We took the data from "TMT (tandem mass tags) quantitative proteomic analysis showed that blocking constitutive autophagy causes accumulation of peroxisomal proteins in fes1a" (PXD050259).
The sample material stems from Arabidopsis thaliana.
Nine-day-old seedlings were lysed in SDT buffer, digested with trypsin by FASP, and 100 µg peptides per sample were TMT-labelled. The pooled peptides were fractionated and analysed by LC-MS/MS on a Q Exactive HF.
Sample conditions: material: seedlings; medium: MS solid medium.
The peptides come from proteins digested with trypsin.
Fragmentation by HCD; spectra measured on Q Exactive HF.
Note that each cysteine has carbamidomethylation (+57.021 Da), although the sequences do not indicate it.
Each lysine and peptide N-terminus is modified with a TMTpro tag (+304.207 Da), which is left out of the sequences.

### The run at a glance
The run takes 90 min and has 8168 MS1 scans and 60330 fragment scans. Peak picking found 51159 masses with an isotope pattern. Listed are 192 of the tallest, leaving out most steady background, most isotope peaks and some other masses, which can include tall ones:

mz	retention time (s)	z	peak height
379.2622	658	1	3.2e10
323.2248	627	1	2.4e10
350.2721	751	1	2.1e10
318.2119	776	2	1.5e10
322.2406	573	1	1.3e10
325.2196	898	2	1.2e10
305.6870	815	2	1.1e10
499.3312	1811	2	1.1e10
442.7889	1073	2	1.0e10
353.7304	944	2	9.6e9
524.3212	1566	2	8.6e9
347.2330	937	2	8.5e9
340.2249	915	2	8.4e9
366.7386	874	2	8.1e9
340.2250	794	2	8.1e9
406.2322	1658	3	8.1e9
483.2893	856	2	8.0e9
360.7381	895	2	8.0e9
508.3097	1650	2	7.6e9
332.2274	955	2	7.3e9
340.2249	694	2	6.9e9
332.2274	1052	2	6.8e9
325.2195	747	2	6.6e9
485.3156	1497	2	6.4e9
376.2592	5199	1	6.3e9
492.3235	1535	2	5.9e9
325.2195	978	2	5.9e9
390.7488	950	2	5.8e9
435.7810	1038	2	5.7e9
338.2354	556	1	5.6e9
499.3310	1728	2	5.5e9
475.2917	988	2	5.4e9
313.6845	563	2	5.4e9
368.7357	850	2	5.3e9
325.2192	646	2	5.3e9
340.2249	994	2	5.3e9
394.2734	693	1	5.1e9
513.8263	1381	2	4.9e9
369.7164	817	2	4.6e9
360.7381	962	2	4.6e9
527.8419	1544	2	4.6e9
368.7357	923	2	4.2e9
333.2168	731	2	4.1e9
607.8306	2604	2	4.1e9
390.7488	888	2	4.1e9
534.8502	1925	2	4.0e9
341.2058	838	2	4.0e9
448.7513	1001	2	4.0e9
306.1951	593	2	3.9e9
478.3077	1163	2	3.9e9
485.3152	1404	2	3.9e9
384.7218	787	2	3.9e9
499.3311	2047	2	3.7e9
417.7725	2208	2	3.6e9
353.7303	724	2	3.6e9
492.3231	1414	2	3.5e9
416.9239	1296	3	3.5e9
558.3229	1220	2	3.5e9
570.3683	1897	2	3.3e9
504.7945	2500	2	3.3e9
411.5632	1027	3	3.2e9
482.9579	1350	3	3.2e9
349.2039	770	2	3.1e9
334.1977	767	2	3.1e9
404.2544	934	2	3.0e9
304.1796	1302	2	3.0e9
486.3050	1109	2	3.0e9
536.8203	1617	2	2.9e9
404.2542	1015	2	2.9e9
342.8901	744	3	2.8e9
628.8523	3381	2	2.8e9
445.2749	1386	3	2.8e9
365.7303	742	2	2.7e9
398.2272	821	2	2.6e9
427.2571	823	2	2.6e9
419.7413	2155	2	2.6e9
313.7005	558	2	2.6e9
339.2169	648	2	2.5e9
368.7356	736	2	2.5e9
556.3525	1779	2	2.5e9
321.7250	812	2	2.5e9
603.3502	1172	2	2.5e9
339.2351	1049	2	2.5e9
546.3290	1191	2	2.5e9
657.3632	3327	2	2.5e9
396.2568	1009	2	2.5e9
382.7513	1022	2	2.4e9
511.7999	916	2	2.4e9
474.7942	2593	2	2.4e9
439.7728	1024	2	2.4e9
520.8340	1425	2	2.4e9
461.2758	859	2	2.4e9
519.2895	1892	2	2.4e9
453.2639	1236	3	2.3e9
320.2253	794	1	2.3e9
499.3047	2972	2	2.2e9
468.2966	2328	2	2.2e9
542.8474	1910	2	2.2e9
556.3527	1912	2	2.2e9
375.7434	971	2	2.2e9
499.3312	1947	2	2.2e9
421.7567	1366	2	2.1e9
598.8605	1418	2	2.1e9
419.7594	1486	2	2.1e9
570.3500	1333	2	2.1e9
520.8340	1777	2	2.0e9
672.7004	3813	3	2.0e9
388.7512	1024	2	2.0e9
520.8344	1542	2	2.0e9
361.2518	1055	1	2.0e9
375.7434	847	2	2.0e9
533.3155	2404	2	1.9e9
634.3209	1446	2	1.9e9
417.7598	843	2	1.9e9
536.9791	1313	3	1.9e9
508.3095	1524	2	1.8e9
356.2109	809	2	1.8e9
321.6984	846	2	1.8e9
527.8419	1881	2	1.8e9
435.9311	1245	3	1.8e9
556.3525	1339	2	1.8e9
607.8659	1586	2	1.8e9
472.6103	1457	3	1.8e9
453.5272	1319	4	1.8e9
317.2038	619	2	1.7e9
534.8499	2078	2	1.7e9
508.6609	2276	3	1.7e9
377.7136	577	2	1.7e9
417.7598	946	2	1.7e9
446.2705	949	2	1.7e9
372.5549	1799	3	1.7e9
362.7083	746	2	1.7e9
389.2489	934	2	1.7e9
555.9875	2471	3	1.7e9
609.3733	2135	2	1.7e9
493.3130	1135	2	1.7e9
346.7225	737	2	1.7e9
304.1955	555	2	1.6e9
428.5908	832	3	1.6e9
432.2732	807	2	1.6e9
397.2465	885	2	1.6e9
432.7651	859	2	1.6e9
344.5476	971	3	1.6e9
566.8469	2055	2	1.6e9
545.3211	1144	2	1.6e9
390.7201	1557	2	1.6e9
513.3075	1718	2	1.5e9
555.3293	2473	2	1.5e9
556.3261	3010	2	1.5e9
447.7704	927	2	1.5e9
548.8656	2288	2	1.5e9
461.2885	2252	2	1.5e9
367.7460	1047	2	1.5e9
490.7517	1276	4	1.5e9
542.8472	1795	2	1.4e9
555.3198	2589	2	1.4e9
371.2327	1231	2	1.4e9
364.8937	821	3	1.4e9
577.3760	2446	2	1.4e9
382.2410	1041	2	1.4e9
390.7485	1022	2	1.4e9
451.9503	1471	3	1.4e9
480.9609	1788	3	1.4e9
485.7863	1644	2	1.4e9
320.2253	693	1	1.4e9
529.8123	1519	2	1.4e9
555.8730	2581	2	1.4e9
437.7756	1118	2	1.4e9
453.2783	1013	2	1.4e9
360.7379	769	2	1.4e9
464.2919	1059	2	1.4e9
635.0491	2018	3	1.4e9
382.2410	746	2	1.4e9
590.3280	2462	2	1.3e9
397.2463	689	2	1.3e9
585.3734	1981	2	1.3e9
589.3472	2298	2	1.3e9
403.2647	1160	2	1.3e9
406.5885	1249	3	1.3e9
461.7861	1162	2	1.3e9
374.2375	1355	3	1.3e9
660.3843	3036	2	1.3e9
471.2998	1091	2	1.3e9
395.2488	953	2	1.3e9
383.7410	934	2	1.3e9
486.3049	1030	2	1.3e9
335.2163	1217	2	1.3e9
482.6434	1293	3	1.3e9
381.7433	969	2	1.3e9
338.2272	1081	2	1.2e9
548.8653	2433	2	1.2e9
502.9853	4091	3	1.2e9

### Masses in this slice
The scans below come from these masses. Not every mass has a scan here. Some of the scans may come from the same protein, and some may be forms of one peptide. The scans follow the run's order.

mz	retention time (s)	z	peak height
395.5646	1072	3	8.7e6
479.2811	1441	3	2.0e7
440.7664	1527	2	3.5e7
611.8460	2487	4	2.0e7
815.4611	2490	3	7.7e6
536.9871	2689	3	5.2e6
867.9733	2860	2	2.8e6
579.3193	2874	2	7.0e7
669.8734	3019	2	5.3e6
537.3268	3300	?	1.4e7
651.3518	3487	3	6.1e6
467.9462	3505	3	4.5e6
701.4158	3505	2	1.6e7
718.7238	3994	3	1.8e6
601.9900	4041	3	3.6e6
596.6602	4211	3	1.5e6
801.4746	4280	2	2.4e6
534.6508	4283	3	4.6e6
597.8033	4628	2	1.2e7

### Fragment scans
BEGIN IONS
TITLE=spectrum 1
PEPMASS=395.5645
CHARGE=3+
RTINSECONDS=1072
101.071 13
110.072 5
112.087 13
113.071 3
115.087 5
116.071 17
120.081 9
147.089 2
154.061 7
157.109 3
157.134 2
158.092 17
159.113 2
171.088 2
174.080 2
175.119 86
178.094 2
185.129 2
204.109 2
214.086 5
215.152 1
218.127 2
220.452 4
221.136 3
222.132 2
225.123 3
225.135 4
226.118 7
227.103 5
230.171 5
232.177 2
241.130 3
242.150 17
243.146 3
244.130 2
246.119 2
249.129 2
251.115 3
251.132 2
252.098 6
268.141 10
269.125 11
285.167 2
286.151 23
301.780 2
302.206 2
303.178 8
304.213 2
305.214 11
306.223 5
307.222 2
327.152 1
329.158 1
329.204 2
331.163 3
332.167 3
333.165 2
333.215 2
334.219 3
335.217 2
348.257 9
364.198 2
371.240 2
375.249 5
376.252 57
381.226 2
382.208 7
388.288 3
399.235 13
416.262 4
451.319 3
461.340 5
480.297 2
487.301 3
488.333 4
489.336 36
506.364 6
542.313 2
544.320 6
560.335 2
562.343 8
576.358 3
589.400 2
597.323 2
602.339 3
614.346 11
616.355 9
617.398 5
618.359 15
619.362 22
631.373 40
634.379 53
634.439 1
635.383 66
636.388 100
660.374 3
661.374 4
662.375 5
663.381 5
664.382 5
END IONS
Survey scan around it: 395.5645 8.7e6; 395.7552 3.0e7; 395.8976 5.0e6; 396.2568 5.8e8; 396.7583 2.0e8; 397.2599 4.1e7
Best candidate: unassigned

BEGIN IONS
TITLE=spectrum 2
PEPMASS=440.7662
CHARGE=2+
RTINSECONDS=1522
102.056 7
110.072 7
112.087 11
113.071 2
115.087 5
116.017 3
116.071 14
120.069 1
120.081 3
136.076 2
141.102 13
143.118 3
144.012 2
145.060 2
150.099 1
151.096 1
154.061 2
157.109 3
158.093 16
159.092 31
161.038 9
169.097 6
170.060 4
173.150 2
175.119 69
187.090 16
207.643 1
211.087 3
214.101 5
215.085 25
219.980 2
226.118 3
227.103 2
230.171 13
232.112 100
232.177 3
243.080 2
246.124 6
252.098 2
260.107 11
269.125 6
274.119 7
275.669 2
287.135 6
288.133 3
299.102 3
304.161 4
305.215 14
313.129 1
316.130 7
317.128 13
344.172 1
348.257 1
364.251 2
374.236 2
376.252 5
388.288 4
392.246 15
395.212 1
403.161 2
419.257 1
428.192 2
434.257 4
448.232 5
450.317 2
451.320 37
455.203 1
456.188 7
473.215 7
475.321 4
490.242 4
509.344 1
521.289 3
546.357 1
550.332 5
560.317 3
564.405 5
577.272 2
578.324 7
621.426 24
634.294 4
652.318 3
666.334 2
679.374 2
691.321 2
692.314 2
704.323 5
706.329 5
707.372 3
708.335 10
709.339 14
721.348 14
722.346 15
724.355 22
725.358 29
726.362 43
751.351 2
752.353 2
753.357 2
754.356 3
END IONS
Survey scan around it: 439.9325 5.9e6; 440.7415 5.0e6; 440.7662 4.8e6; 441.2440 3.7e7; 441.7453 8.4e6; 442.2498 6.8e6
Best candidate: not identified

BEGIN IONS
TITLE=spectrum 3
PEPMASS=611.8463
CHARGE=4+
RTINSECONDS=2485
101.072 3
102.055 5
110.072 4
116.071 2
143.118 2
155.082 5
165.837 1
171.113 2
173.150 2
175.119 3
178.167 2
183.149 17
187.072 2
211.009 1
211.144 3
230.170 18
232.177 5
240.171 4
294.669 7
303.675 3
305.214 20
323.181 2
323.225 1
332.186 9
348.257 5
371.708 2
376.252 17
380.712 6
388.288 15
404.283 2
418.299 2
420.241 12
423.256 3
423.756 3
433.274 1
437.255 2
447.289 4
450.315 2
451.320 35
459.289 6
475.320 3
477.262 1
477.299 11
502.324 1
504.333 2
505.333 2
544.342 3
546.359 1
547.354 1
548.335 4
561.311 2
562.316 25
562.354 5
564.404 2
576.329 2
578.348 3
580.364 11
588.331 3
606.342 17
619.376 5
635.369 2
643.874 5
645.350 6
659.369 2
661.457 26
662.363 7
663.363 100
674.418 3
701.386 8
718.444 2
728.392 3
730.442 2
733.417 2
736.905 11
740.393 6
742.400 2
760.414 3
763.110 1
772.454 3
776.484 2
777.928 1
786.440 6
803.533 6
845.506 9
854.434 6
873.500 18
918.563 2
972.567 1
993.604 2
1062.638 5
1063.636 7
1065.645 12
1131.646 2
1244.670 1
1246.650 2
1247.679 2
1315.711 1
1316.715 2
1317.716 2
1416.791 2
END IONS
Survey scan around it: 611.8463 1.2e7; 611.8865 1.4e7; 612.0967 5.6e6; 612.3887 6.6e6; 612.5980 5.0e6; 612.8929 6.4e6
Best candidate: ATEGPIVADKNCEK [99%]
Peaks accounted for:
| m/z | ion |
|---|---|
| 663.363 | b4 |
| 451.320 | y1 |
| 305.214 | tag ion |
| 873.500 | b6 |
| 376.252 | b1 |
| 606.342 | b3 |
| 183.149 | internal PI-CO |
| 477.299 | b2 |
| 736.905 | y7^2 |
| 580.364 | y2 |
| 845.506 | a6 |
| 701.386 | y6^2 |
| 459.289 | b2-H2O |
| 740.393 | y3 |
| 645.350 | b4-H2O |
| 786.440 | y8^2 |
| 854.434 | y4 |
| 619.376 | internal ADK |
| 155.082 | internal GP |
| 562.354 | y2-H2O |
| 102.055 | Imm-E |
| 643.874 | y5^2 |
| 348.257 | a1 |
| 548.335 | internal DK |
| 578.348 | a3 |
| 760.414 | b5 |
| 211.144 | internal PI |
| 588.331 | b3-H2O |
| 728.392 | y7-NH3^2 |
| 733.417 | internal ADKN |
| 635.369 | a4 |
| 171.113 | internal VA |
| 718.444 | internal VADK |
| 742.400 | b5-H2O |
| 187.072 | internal EG |
| 143.118 | internal VA-CO |
| 547.354 | internal KN |
| 777.928 | y8-NH3^2 |
| 972.567 | b7 |

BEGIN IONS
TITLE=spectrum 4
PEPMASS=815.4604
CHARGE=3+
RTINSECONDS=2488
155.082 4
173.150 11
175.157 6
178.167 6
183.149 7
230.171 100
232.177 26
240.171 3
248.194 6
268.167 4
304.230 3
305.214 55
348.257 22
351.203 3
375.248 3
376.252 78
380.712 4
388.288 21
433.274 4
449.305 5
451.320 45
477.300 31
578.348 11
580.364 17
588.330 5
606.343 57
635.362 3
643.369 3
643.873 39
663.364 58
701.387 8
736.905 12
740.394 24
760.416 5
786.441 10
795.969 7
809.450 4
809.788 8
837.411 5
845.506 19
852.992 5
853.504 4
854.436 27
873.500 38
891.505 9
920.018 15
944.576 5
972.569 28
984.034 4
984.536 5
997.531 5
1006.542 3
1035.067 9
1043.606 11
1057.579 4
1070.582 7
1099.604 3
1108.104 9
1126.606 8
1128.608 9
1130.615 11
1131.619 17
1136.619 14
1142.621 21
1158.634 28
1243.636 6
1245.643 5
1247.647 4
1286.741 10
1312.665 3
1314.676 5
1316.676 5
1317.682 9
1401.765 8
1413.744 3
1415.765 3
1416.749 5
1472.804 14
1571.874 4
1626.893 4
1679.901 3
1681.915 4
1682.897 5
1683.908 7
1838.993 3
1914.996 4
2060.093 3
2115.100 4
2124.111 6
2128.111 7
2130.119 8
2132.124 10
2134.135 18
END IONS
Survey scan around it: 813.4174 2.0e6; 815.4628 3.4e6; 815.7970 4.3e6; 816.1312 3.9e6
The same neutral mass as scan 3, at another charge and at about the same time. Shared peaks include that scan's y1, y2, y3, y4, y5^2, y6^2, y7^2 and y8^2.
Best candidate: ATEGPIVADKNCEK [99%]
Peaks accounted for:
| m/z | ion |
|---|---|
| 376.252 | b1 |
| 663.364 | b4 |
| 606.343 | b3 |
| 305.214 | tag ion |
| 451.320 | y1 |
| 643.873 | y5^2 |
| 873.500 | b6 |
| 477.300 | b2 |
| 972.569 | b7 |
| 1158.634 | b9 |
| 854.436 | y4 |
| 740.394 | y3 |
| 348.257 | a1 |
| 845.506 | a6 |
| 580.364 | y2 |
| 920.018 | y11^2 |
| 1472.804 | y7 |
| 736.905 | y7^2 |
| 1043.606 | b8 |
| 578.348 | a3 |
| 786.441 | y8^2 |
| 1286.741 | y5 |
| 1035.067 | y13^2 |
| 891.505 | y10^2 |
| 1401.765 | y6 |
| 809.788 | prec-NH3^3 |
| 701.387 | y6^2 |
| 795.969 | b10^2 |
| 760.416 | b5 |
| 984.536 | y12^2 |
| 588.330 | b3-H2O |
| 449.305 | a2 |
| 944.576 | a7 |
| 837.411 | y4-NH3 |
| 997.531 | b13^2 |
| 852.992 | b11^2 |
| 1571.874 | y8 |
| 809.450 | prec-H2O^3 |
| 155.082 | internal GP |
| 268.167 | internal GPI |
| 635.362 | y5-NH3^2 |

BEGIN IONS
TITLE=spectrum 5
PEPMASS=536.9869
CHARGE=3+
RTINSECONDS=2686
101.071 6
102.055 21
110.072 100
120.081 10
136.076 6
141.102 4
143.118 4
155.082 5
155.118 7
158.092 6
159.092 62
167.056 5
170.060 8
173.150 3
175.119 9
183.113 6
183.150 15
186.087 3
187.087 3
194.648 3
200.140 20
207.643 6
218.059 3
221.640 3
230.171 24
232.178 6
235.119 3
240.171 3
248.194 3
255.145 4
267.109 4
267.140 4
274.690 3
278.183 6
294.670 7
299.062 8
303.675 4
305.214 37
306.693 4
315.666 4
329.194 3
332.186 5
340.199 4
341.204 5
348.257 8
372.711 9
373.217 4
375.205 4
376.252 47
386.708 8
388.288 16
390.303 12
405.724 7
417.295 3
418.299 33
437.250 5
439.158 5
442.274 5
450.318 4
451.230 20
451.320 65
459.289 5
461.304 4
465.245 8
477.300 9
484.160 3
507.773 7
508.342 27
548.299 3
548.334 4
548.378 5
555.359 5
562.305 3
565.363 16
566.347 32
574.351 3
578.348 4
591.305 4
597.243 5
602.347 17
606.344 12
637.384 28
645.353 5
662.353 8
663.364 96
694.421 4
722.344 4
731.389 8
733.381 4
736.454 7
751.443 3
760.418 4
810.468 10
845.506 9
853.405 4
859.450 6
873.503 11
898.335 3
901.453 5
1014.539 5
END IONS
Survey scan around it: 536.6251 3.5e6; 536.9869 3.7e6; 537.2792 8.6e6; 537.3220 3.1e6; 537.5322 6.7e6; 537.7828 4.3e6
Against scan 3, the neutral mass is about 835.42 Da lighter. Recurring here: scan 3's b1, b2, b3, b4, b5, b6 and y1.
Best candidate: ATEGPIVADK [99%]
Peaks accounted for:
| m/z | ion |
|---|---|
| 663.364 | b4 |
| 451.320 | y1 |
| 376.252 | b1 |
| 305.214 | tag ion |
| 566.347 | y2 |
| 637.384 | y3 |
| 102.055 | Imm-E |
| 606.344 | b3 |
| 873.503 | b6 |
| 845.506 | a6 |
| 477.300 | b2 |
| 348.257 | a1 |
| 736.454 | y4 |
| 645.353 | b4-H2O |
| 459.289 | b2-H2O |
| 578.348 | a3 |
| 760.418 | b5 |
| 548.334 | y2-H2O |

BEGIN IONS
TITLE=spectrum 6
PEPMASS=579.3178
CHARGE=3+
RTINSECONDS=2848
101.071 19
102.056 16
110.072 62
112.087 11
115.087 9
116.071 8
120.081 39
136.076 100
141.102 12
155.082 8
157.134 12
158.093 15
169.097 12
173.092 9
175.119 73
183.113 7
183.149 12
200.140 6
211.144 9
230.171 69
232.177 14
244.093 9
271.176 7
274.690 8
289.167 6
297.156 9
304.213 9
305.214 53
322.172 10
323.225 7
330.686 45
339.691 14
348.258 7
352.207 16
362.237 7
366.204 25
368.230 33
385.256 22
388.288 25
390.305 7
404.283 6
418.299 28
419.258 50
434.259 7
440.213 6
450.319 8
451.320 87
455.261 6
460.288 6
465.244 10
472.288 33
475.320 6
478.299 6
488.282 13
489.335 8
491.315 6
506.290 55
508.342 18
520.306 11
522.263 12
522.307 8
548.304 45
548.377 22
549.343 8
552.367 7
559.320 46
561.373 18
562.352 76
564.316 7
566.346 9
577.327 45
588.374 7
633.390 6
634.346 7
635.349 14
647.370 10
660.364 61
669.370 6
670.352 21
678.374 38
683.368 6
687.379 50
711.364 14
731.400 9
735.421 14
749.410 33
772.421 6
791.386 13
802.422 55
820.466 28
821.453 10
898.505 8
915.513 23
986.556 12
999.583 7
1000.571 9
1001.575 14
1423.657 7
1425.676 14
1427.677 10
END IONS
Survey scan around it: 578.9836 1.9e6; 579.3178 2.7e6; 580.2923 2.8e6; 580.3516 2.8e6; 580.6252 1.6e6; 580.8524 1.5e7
Best candidate: NSATAALDQSSPLR picked at isotope +1 [99%]
Peaks accounted for:
| m/z | ion |
|---|---|
| 175.119 | y1 |
| 660.364 | b4-H2O |
| 506.290 | b2 |
| 305.214 | tag ion |
| 419.258 | b1 |
| 687.379 | y6 |
| 559.320 | y5 |
| 577.327 | b3 |
| 678.374 | b4 |
| 472.288 | y4 |
| 368.230 | y3-NH3 |
| 749.410 | b5 |
| 385.256 | y3 |
| 670.352 | y6-NH3 |
| 101.071 | Imm-Q |
| 158.093 | y1-NH3 |
| 488.282 | b2-H2O |
| 112.087 | Imm-R-NH3 |
| 731.400 | b5-H2O |
| 271.176 | y2-NH3 |
| 478.299 | a2 |
| 455.261 | y4-NH3 |
| 669.370 | y6-H2O |

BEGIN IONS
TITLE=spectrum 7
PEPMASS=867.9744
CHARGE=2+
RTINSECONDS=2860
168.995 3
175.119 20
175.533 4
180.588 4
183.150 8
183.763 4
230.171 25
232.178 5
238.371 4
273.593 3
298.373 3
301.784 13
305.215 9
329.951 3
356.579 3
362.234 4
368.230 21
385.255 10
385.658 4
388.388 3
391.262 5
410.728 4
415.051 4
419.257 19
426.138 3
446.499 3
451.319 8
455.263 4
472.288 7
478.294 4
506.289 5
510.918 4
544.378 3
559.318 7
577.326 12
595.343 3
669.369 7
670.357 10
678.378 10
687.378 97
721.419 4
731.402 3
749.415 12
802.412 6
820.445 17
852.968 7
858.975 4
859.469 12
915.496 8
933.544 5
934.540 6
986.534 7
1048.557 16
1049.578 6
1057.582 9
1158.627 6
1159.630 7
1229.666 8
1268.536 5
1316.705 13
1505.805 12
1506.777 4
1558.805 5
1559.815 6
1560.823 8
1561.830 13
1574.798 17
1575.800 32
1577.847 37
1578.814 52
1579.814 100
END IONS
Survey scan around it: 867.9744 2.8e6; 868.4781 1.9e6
Best candidate: NSATAALDQSSPLR [90%]
Peaks accounted for:
| m/z | ion |
|---|---|
| 687.378 | y6 |
| 368.230 | y3-NH3 |
| 175.119 | y1 |
| 419.257 | b1 |
| 820.445 | b6 |
| 1048.557 | b8 |
| 1316.705 | y13 |
| 1561.830 | b13 isotope |
| 577.326 | b3 |
| 859.469 | prec-NH3^2 |
| 749.415 | b5 |
| 385.255 | y3 |
| 670.357 | y6-NH3 |
| 678.378 | b4 |
| 1057.582 | y10 |
| 305.215 | tag ion |
| 1560.823 | b13 |
| 915.496 | y8 |
| 1229.666 | y12 |
| 1159.630 | y11 isotope |
| 669.369 | y6-H2O |
| 986.534 | y9 |
| 472.288 | y4 |
| 559.318 | y5 |
| 1158.627 | y11 |
| 934.540 | b7 isotope |
| 802.412 | y7 |
| 933.544 | b7 |
| 391.262 | a1 |
| 506.289 | b2 |
| 858.975 | prec-H2O^2 |
| 455.263 | y4-NH3 |
| 478.294 | a2 |
| 721.419 | a5 |
| 731.402 | b5-H2O |

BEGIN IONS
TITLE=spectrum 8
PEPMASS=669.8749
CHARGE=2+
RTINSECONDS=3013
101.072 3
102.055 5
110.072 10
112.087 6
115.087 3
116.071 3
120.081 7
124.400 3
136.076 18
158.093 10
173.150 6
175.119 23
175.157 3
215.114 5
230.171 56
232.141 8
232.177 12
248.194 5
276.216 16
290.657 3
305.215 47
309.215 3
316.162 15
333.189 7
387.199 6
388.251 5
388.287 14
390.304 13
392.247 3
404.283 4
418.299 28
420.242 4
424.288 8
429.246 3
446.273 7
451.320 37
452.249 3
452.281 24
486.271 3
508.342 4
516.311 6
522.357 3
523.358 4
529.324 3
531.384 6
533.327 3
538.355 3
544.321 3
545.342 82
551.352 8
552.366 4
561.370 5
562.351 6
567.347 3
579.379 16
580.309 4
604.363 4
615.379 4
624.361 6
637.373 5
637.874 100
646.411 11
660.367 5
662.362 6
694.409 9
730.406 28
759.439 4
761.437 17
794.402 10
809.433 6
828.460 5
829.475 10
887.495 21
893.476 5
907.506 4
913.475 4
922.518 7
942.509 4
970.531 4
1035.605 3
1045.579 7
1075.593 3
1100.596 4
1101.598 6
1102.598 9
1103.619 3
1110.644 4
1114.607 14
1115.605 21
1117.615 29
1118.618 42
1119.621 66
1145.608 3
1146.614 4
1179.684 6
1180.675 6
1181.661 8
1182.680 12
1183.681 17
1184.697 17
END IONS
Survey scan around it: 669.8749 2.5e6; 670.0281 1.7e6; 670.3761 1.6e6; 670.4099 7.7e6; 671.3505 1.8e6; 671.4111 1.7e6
Best candidate: M[Oxidation]GAVDVLTGR [99%]
Peaks accounted for:
| m/z | ion |
|---|---|
| 637.874 | prec-CH4SO^2 |
| 545.342 | y5 |
| 305.215 | tag ion |
| 730.406 | b5-CH4SO |
| 175.119 | y1 |
| 887.495 | y9 |
| 316.162 | y3-NH3 |
| 829.475 | b6-CH4SO |
| 158.093 | y1-NH3 |
| 794.402 | b5 |
| 232.141 | y2 |
| 446.273 | y4 |
| 333.189 | y3 |
| 112.087 | Imm-R-NH3 |
| 516.311 | b3-CH4SO |
| 893.476 | b6 |
| 660.367 | y6 |
| 215.114 | y2-NH3 |
| 615.379 | b4-CH4SO |
| 580.309 | b3 |
| 1146.614 | b9-H2O |
| 759.439 | y7 |
| 452.249 | b1 |
| 429.246 | y4-NH3 |

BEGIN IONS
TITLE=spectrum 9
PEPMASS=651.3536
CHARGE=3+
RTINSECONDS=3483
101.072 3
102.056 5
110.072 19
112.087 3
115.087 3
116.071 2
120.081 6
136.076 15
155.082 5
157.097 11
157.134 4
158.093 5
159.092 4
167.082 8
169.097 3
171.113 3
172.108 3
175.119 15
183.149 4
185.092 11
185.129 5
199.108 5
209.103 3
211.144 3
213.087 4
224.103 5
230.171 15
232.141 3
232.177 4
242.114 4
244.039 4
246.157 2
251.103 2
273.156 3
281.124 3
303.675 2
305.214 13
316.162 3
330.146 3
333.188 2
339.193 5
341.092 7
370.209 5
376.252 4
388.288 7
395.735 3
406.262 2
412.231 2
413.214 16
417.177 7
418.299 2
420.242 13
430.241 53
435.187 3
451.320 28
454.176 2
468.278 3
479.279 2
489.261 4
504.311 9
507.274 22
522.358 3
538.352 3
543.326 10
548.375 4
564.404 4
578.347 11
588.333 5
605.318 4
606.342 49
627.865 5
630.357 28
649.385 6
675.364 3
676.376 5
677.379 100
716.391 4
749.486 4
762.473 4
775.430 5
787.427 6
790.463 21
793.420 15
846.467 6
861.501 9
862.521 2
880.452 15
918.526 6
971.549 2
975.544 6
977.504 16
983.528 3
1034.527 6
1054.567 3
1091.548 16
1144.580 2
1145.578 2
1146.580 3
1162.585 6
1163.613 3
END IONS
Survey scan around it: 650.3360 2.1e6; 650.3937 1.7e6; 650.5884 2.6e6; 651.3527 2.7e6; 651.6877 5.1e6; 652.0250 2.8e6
Best candidate: DSVALAGGPSYSIPTGR [99%]
Peaks accounted for:
| m/z | ion |
|---|---|
| 677.379 | b4 |
| 430.241 | y4 |
| 606.342 | b3 |
| 630.357 | y6 |
| 507.274 | b2 |
| 790.463 | b5 |
| 413.214 | y4-NH3 |
| 977.504 | y9 |
| 1091.548 | y11 |
| 880.452 | y8 |
| 175.119 | y1 |
| 793.420 | y7 |
| 136.076 | Imm-Y |
| 420.242 | b1 |
| 305.214 | tag ion |
| 578.347 | a3 |
| 185.092 | internal PS |
| 157.097 | internal PS-CO |
| 543.326 | y5 |
| 861.501 | b6 |
| 167.082 | internal PS-H2O |
| 975.544 | b8 |
| 918.526 | b7 |
| 1034.527 | y10 |
| 1162.585 | y12 |
| 649.385 | a4 |
| 588.333 | b3-H2O |
| 155.082 | internal GP |
| 185.129 | internal AL |
| 224.103 | internal GPS-H2O |
| 158.093 | y1-NH3 |
| 199.108 | internal PT |
| 489.261 | y9^2 |
| 157.134 | internal AL-CO |
| 242.114 | internal GPS |
| 183.149 | internal IP-CO |
| 762.473 | a5 |
| 232.141 | y2 |
| 112.087 | Imm-R-NH3 |
| 171.113 | internal VA |
| 435.187 | internal PSYS |
| 211.144 | internal IP |
| 1146.580 | y12-H2O 2nd isotope |
| 316.162 | y3-NH3 |
| 1145.578 | y12-H2O isotope |
| 251.103 | internal SY |
| 1144.580 | y12-H2O |
| 333.188 | y3 |
| 479.279 | a2 |
| 412.231 | y4-H2O |
Another precursor seems to contribute: AQPDAIAHASAEIISR (3+), giving b2 504.311, b4 716.391, y7 775.430, b5 787.427, y8 846.467, b7 971.549, y9 983.528, y10 1054.567

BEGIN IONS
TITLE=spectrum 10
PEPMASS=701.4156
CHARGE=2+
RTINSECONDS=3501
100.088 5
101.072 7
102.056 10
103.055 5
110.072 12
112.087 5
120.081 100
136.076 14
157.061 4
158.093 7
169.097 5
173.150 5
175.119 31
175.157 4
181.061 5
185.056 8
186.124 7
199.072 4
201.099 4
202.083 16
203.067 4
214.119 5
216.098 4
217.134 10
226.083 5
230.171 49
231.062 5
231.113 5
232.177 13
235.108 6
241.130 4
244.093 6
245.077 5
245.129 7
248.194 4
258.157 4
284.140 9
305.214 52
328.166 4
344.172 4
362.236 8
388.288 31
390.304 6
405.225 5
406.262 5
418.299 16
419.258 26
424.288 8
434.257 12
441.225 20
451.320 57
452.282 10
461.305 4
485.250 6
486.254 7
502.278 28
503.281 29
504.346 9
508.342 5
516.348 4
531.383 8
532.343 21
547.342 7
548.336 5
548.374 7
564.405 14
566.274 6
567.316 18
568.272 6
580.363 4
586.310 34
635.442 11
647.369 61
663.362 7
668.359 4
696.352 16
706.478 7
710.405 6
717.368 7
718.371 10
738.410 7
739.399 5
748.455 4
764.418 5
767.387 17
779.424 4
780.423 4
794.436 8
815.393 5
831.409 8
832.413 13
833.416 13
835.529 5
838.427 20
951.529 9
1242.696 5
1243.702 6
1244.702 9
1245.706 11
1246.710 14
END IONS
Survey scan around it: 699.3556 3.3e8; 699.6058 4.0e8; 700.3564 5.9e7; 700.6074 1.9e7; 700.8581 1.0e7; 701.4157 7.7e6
Best candidate: FDEAALK [99%]
Peaks accounted for:
| m/z | ion |
|---|---|
| 120.081 | Imm-F |
| 451.320 | y1 |
| 305.214 | tag ion |
| 838.427 | b5 |
| 567.316 | b2 |
| 767.387 | b4 |
| 696.352 | b3 |
| 564.405 | y2 |
| 635.442 | y3 |
| 452.282 | b1 |
| 102.056 | Imm-E |
| 424.288 | a1 |
| 706.478 | y4 |
| 739.399 | a4 |
| 835.529 | y5 |
| 668.359 | a3 |

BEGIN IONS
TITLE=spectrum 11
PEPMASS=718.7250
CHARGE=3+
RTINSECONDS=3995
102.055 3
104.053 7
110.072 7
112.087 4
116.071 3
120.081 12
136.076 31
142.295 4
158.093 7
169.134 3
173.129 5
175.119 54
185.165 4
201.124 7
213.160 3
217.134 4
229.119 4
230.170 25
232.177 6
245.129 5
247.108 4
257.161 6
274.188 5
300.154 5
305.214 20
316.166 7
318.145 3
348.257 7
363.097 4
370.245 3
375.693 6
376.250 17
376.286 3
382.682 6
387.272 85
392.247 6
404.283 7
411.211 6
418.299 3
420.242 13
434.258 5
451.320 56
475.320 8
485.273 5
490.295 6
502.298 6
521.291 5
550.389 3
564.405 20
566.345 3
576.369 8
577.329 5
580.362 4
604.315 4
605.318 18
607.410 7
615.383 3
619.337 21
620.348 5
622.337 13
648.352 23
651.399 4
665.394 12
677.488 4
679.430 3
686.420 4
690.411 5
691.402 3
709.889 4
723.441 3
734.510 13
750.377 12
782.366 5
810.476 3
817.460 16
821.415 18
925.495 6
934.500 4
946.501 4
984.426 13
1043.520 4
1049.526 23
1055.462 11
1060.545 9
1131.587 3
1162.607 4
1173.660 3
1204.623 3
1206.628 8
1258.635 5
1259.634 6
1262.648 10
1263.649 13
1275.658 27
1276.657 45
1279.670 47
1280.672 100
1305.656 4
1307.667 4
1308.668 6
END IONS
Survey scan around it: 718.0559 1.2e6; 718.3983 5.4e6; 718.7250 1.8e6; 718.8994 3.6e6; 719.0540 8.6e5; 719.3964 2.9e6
Best candidate: DTTCSDAYTVGLIK picked at isotope +2 [99%]
Peaks accounted for:
| m/z | ion |
|---|---|
| 451.320 | y1 |
| 136.076 | Imm-Y |
| 564.405 | y2 |
| 305.214 | tag ion |
| 420.242 | b1 |
| 622.337 | b3 |
| 734.510 | y4 |
| 984.426 | b6 |
| 1055.462 | b7 |
| 392.247 | a1 |
| 782.366 | b4 |
| 521.291 | b2 |
| 677.488 | y3 |

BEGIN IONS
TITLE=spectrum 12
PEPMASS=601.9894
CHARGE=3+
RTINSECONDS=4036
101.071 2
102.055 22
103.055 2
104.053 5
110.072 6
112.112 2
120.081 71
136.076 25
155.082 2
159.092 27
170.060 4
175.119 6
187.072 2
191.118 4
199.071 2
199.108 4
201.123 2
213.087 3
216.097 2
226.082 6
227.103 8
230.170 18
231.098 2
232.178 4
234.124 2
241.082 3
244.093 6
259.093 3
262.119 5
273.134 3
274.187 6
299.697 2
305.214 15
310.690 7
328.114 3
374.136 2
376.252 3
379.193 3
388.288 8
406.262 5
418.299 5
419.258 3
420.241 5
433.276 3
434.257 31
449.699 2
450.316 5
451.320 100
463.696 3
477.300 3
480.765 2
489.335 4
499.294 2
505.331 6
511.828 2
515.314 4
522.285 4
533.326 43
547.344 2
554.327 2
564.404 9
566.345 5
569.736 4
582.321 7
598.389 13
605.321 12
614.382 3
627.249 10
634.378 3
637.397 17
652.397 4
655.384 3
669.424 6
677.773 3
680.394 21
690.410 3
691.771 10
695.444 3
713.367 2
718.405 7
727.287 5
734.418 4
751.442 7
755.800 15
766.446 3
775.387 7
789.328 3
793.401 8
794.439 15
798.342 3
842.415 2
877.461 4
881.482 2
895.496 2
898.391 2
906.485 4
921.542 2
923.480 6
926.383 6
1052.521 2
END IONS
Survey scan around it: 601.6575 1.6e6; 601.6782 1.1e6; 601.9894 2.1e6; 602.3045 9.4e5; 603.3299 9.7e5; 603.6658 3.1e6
Best candidate: EVFNEENWK picked at isotope +1 [99%]
Peaks accounted for:
| m/z | ion |
|---|---|
| 451.320 | y1 |
| 120.081 | Imm-F |
| 533.326 | b2 |
| 434.257 | b1 |
| 159.092 | Imm-W |
| 102.055 | Imm-E |
| 680.394 | b3 |
| 637.397 | y2 |
| 305.214 | tag ion |
| 794.439 | b4 |
| 751.442 | y3 |
| 310.690 | y2-NH3^2 |
| 226.082 | internal NE-H2O |
| 505.331 | a2 |
| 244.093 | internal NE |
| 923.480 | b5 |
| 406.262 | a1 |
| 262.119 | internal FN |
| 652.397 | a3 |
| 515.314 | b2-H2O |
| 734.418 | y3-NH3 |
| 241.082 | internal EE-H2O |
| 766.446 | a4 |
| 259.093 | internal EE |
| 216.097 | internal NE-CO |
| 1052.521 | b6 |
| 231.098 | internal EE-CO |
| 234.124 | internal FN-CO |

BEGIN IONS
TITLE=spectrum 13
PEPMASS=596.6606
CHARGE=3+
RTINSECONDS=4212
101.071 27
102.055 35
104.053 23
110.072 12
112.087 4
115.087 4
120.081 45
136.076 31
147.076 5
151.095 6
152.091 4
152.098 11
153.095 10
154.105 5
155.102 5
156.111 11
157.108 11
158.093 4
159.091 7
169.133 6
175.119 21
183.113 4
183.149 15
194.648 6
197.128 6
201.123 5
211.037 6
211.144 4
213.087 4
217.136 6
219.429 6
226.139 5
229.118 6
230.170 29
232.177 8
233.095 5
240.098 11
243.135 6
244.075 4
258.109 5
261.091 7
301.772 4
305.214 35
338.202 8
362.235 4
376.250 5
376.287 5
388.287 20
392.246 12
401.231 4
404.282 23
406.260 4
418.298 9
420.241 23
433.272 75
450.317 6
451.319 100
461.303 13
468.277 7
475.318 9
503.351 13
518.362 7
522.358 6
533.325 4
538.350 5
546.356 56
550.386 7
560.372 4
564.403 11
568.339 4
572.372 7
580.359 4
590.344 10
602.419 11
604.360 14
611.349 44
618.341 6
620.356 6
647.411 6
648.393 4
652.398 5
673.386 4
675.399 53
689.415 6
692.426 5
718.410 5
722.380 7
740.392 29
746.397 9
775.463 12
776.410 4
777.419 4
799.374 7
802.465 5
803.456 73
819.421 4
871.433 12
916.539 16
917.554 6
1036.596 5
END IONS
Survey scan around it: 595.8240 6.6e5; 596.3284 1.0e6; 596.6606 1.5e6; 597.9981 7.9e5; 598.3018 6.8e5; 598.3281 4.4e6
Best candidate: QIEQLMECK picked at isotope +1 [99%]
Peaks accounted for:
| m/z | ion |
|---|---|
| 451.319 | y1 |
| 433.272 | b1 |
| 803.456 | b4 |
| 546.356 | b2 |
| 675.399 | b3 |
| 611.349 | y2 |
| 102.055 | Imm-E |
| 305.214 | tag ion |
| 740.392 | y3 |
| 101.071 | Imm-Q |
| 104.053 | Imm-M |
| 916.539 | b5 |
| 775.463 | a4 |
| 871.433 | y4 |
| 518.362 | a2 |
| 722.380 | y3-H2O |

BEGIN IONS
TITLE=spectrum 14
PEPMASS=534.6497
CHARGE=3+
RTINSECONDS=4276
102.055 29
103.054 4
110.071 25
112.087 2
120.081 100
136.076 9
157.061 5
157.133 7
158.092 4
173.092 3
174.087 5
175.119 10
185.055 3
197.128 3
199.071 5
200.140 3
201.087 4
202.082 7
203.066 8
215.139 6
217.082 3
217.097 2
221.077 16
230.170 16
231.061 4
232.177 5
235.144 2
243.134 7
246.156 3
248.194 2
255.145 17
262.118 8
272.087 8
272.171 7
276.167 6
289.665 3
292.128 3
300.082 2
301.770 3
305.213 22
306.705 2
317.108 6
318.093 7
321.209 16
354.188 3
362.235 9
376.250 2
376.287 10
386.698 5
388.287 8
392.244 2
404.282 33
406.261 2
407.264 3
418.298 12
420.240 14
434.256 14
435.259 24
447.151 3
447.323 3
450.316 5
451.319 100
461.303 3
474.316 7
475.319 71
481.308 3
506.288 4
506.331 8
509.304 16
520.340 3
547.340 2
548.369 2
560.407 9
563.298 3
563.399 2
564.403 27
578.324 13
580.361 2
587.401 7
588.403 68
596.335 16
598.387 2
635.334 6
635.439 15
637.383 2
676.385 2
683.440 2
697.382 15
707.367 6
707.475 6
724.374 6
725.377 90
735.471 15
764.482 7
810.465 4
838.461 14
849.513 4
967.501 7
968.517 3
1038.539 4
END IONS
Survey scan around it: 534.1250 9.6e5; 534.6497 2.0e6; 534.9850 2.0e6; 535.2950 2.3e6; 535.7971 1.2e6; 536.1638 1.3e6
Best candidate: GFSEIEAIK [99%]
Peaks accounted for:
| m/z | ion |
|---|---|
| 451.319 | y1 |
| 120.081 | Imm-F |
| 725.377 | b4 |
| 102.055 | Imm-E |
| 564.403 | y2 |
| 305.213 | tag ion |
| 509.304 | b2 |
| 596.335 | b3 |
| 635.439 | y3 |
| 697.382 | a4 |
| 838.461 | b5 |
| 578.324 | b3-H2O |
| 362.235 | b1 |
| 764.482 | y4 |
| 967.501 | b6 |
| 707.367 | b4-H2O |
| 810.465 | a5 |
| 1038.539 | b7 |
| 481.308 | a2 |

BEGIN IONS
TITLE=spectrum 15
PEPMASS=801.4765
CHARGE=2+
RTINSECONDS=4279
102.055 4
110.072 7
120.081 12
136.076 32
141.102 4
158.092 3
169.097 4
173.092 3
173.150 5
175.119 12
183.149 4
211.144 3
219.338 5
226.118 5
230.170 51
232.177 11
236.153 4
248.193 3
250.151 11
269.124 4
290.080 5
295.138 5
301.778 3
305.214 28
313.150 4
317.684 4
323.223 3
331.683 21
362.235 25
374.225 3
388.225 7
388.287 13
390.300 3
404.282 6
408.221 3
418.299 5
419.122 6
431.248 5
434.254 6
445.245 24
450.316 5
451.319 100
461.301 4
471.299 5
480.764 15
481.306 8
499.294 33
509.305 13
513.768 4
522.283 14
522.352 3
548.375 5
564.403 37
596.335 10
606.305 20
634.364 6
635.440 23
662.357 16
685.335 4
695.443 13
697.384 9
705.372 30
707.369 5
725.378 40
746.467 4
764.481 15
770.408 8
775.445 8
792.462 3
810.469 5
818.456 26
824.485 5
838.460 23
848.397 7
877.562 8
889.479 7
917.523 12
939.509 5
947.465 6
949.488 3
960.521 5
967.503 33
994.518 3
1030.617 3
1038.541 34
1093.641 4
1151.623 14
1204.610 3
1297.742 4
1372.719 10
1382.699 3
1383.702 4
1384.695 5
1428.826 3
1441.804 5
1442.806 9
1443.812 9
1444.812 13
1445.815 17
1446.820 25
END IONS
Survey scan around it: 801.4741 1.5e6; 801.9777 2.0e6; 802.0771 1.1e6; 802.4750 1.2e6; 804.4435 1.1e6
Same neutral mass as scan 14, in a different charge state and at about the same time. The peaks in common include that scan's b4, b5, b6, b7, y1, y2, y3 and y4.
Best candidate: GFSEIEAIK [99%]
Peaks accounted for:
| m/z | ion |
|---|---|
| 451.319 | y1 |
| 725.378 | b4 |
| 564.403 | y2 |
| 1038.541 | b7 |
| 967.503 | b6 |
| 305.214 | tag ion |
| 362.235 | b1 |
| 635.440 | y3 |
| 838.460 | b5 |
| 764.481 | y4 |
| 1151.623 | b8 |
| 509.305 | b2 |
| 120.081 | Imm-F |
| 596.335 | b3 |
| 697.384 | a4 |
| 481.306 | a2 |
| 877.562 | y5 |
| 707.369 | b4-H2O |
| 939.509 | a6 |
| 810.469 | a5 |
| 1093.641 | y7 |
| 102.055 | Imm-E |
| 746.467 | y4-H2O |
| 949.488 | b6-H2O |
| 792.462 | prec-H2O^2 |

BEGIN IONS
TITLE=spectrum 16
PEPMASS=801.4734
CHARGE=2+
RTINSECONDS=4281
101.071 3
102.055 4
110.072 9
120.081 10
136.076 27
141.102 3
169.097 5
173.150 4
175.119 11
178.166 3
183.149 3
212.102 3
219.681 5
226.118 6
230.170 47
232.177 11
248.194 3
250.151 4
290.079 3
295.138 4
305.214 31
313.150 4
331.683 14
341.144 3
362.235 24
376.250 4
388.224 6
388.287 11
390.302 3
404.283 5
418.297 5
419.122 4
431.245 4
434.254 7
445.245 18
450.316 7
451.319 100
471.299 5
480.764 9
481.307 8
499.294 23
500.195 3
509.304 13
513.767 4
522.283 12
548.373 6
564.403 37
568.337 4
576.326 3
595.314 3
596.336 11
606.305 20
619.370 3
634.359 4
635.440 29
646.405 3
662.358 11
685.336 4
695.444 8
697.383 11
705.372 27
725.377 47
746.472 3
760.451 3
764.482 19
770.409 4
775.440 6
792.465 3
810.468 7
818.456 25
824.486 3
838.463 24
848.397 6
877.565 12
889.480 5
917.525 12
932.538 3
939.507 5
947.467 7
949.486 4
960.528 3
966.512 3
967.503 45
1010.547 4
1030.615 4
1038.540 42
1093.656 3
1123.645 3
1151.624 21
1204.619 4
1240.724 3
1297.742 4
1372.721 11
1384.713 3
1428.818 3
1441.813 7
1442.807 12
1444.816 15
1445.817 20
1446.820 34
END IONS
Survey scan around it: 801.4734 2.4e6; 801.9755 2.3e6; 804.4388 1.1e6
Same neutral mass as scan 14, at another charge and at about the same time. Shared peaks include scan 14's b4, b5, b6, b7, y1, y2, y3 and y4.
Best candidate: GFSEIEAIK [99%]
Peaks accounted for:
| m/z | ion |
|---|---|
| 451.319 | y1 |
| 725.377 | b4 |
| 967.503 | b6 |
| 1038.540 | b7 |
| 564.403 | y2 |
| 305.214 | tag ion |
| 635.440 | y3 |
| 362.235 | b1 |
| 838.463 | b5 |
| 1151.624 | b8 |
| 764.482 | y4 |
| 509.304 | b2 |
| 877.565 | y5 |
| 697.383 | a4 |
| 596.336 | b3 |
| 120.081 | Imm-F |
| 481.307 | a2 |
| 810.468 | a5 |
| 939.507 | a6 |
| 1010.547 | a7 |
| 102.055 | Imm-E |
| 949.486 | b6-H2O |
| 568.337 | a3 |
| 792.465 | prec-H2O^2 |
| 746.472 | y4-H2O |

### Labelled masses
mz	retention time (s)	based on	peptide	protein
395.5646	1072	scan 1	unknown	-
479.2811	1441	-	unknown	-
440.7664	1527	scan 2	unknown	-
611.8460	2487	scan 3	ATEGPIVADKNCEK	PBB1 (or a close relative)
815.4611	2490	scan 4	ATEGPIVADKNCEK	PBB1 (or a close relative)
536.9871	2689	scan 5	ATEGPIVADK	PBB1 (or a close relative)
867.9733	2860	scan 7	NSATAALDQSSPLR	PER57
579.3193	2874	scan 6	NSATAALDQSSPLR picked at isotope +1	PER57
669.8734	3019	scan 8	M[Oxidation]GAVDVLTGR	PER57
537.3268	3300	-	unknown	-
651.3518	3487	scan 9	DSVALAGGPSYSIPTGR	PER57
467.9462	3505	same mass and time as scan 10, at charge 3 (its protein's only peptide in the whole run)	FDEAALK	Small ribosomal subunit protein mS29 (A0A654EAI6) (rests on one peptide)
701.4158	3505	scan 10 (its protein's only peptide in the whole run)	FDEAALK	Small ribosomal subunit protein mS29 (A0A654EAI6) (rests on one peptide)
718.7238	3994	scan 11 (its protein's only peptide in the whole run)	DTTCSDAYTVGLIK picked at isotope +2	VHA-a1 (rests on one peptide)
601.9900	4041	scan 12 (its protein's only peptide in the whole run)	EVFNEENWK picked at isotope +1	Small ribosomal subunit protein mS29 (A0A654EAI6) (rests on one peptide)
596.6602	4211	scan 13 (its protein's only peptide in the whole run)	QIEQLMECK picked at isotope +1	PP2A5 (or a close relative) (rests on one peptide)
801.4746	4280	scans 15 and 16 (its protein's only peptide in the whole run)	GFSEIEAIK	Vacuolar membrane protease (Q0WVZ7) (rests on one peptide)
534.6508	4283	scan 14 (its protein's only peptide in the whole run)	GFSEIEAIK	Vacuolar membrane protease (Q0WVZ7) (rests on one peptide)
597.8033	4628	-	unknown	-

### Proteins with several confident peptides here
- Scans 3, 4 and 5: 2 peptides of Proteasome subunit beta type-7-A (PBB1, O23710). These scans cover residues 59-72 of its 273 residues. Each could also come from a close relative.
- Scans 6, 7, 8 and 9: 3 peptides of Peroxidase 57 (PER57, Q43729). These scans cover residues 125-141, 226-239 and 292-301 of its 313 residues.
- Scans 10 and 12: 2 peptides of Small ribosomal subunit protein mS29 (At1g16870, A0A654EAI6). These scans cover residues 145-151 and 451-459 of its 480 residues.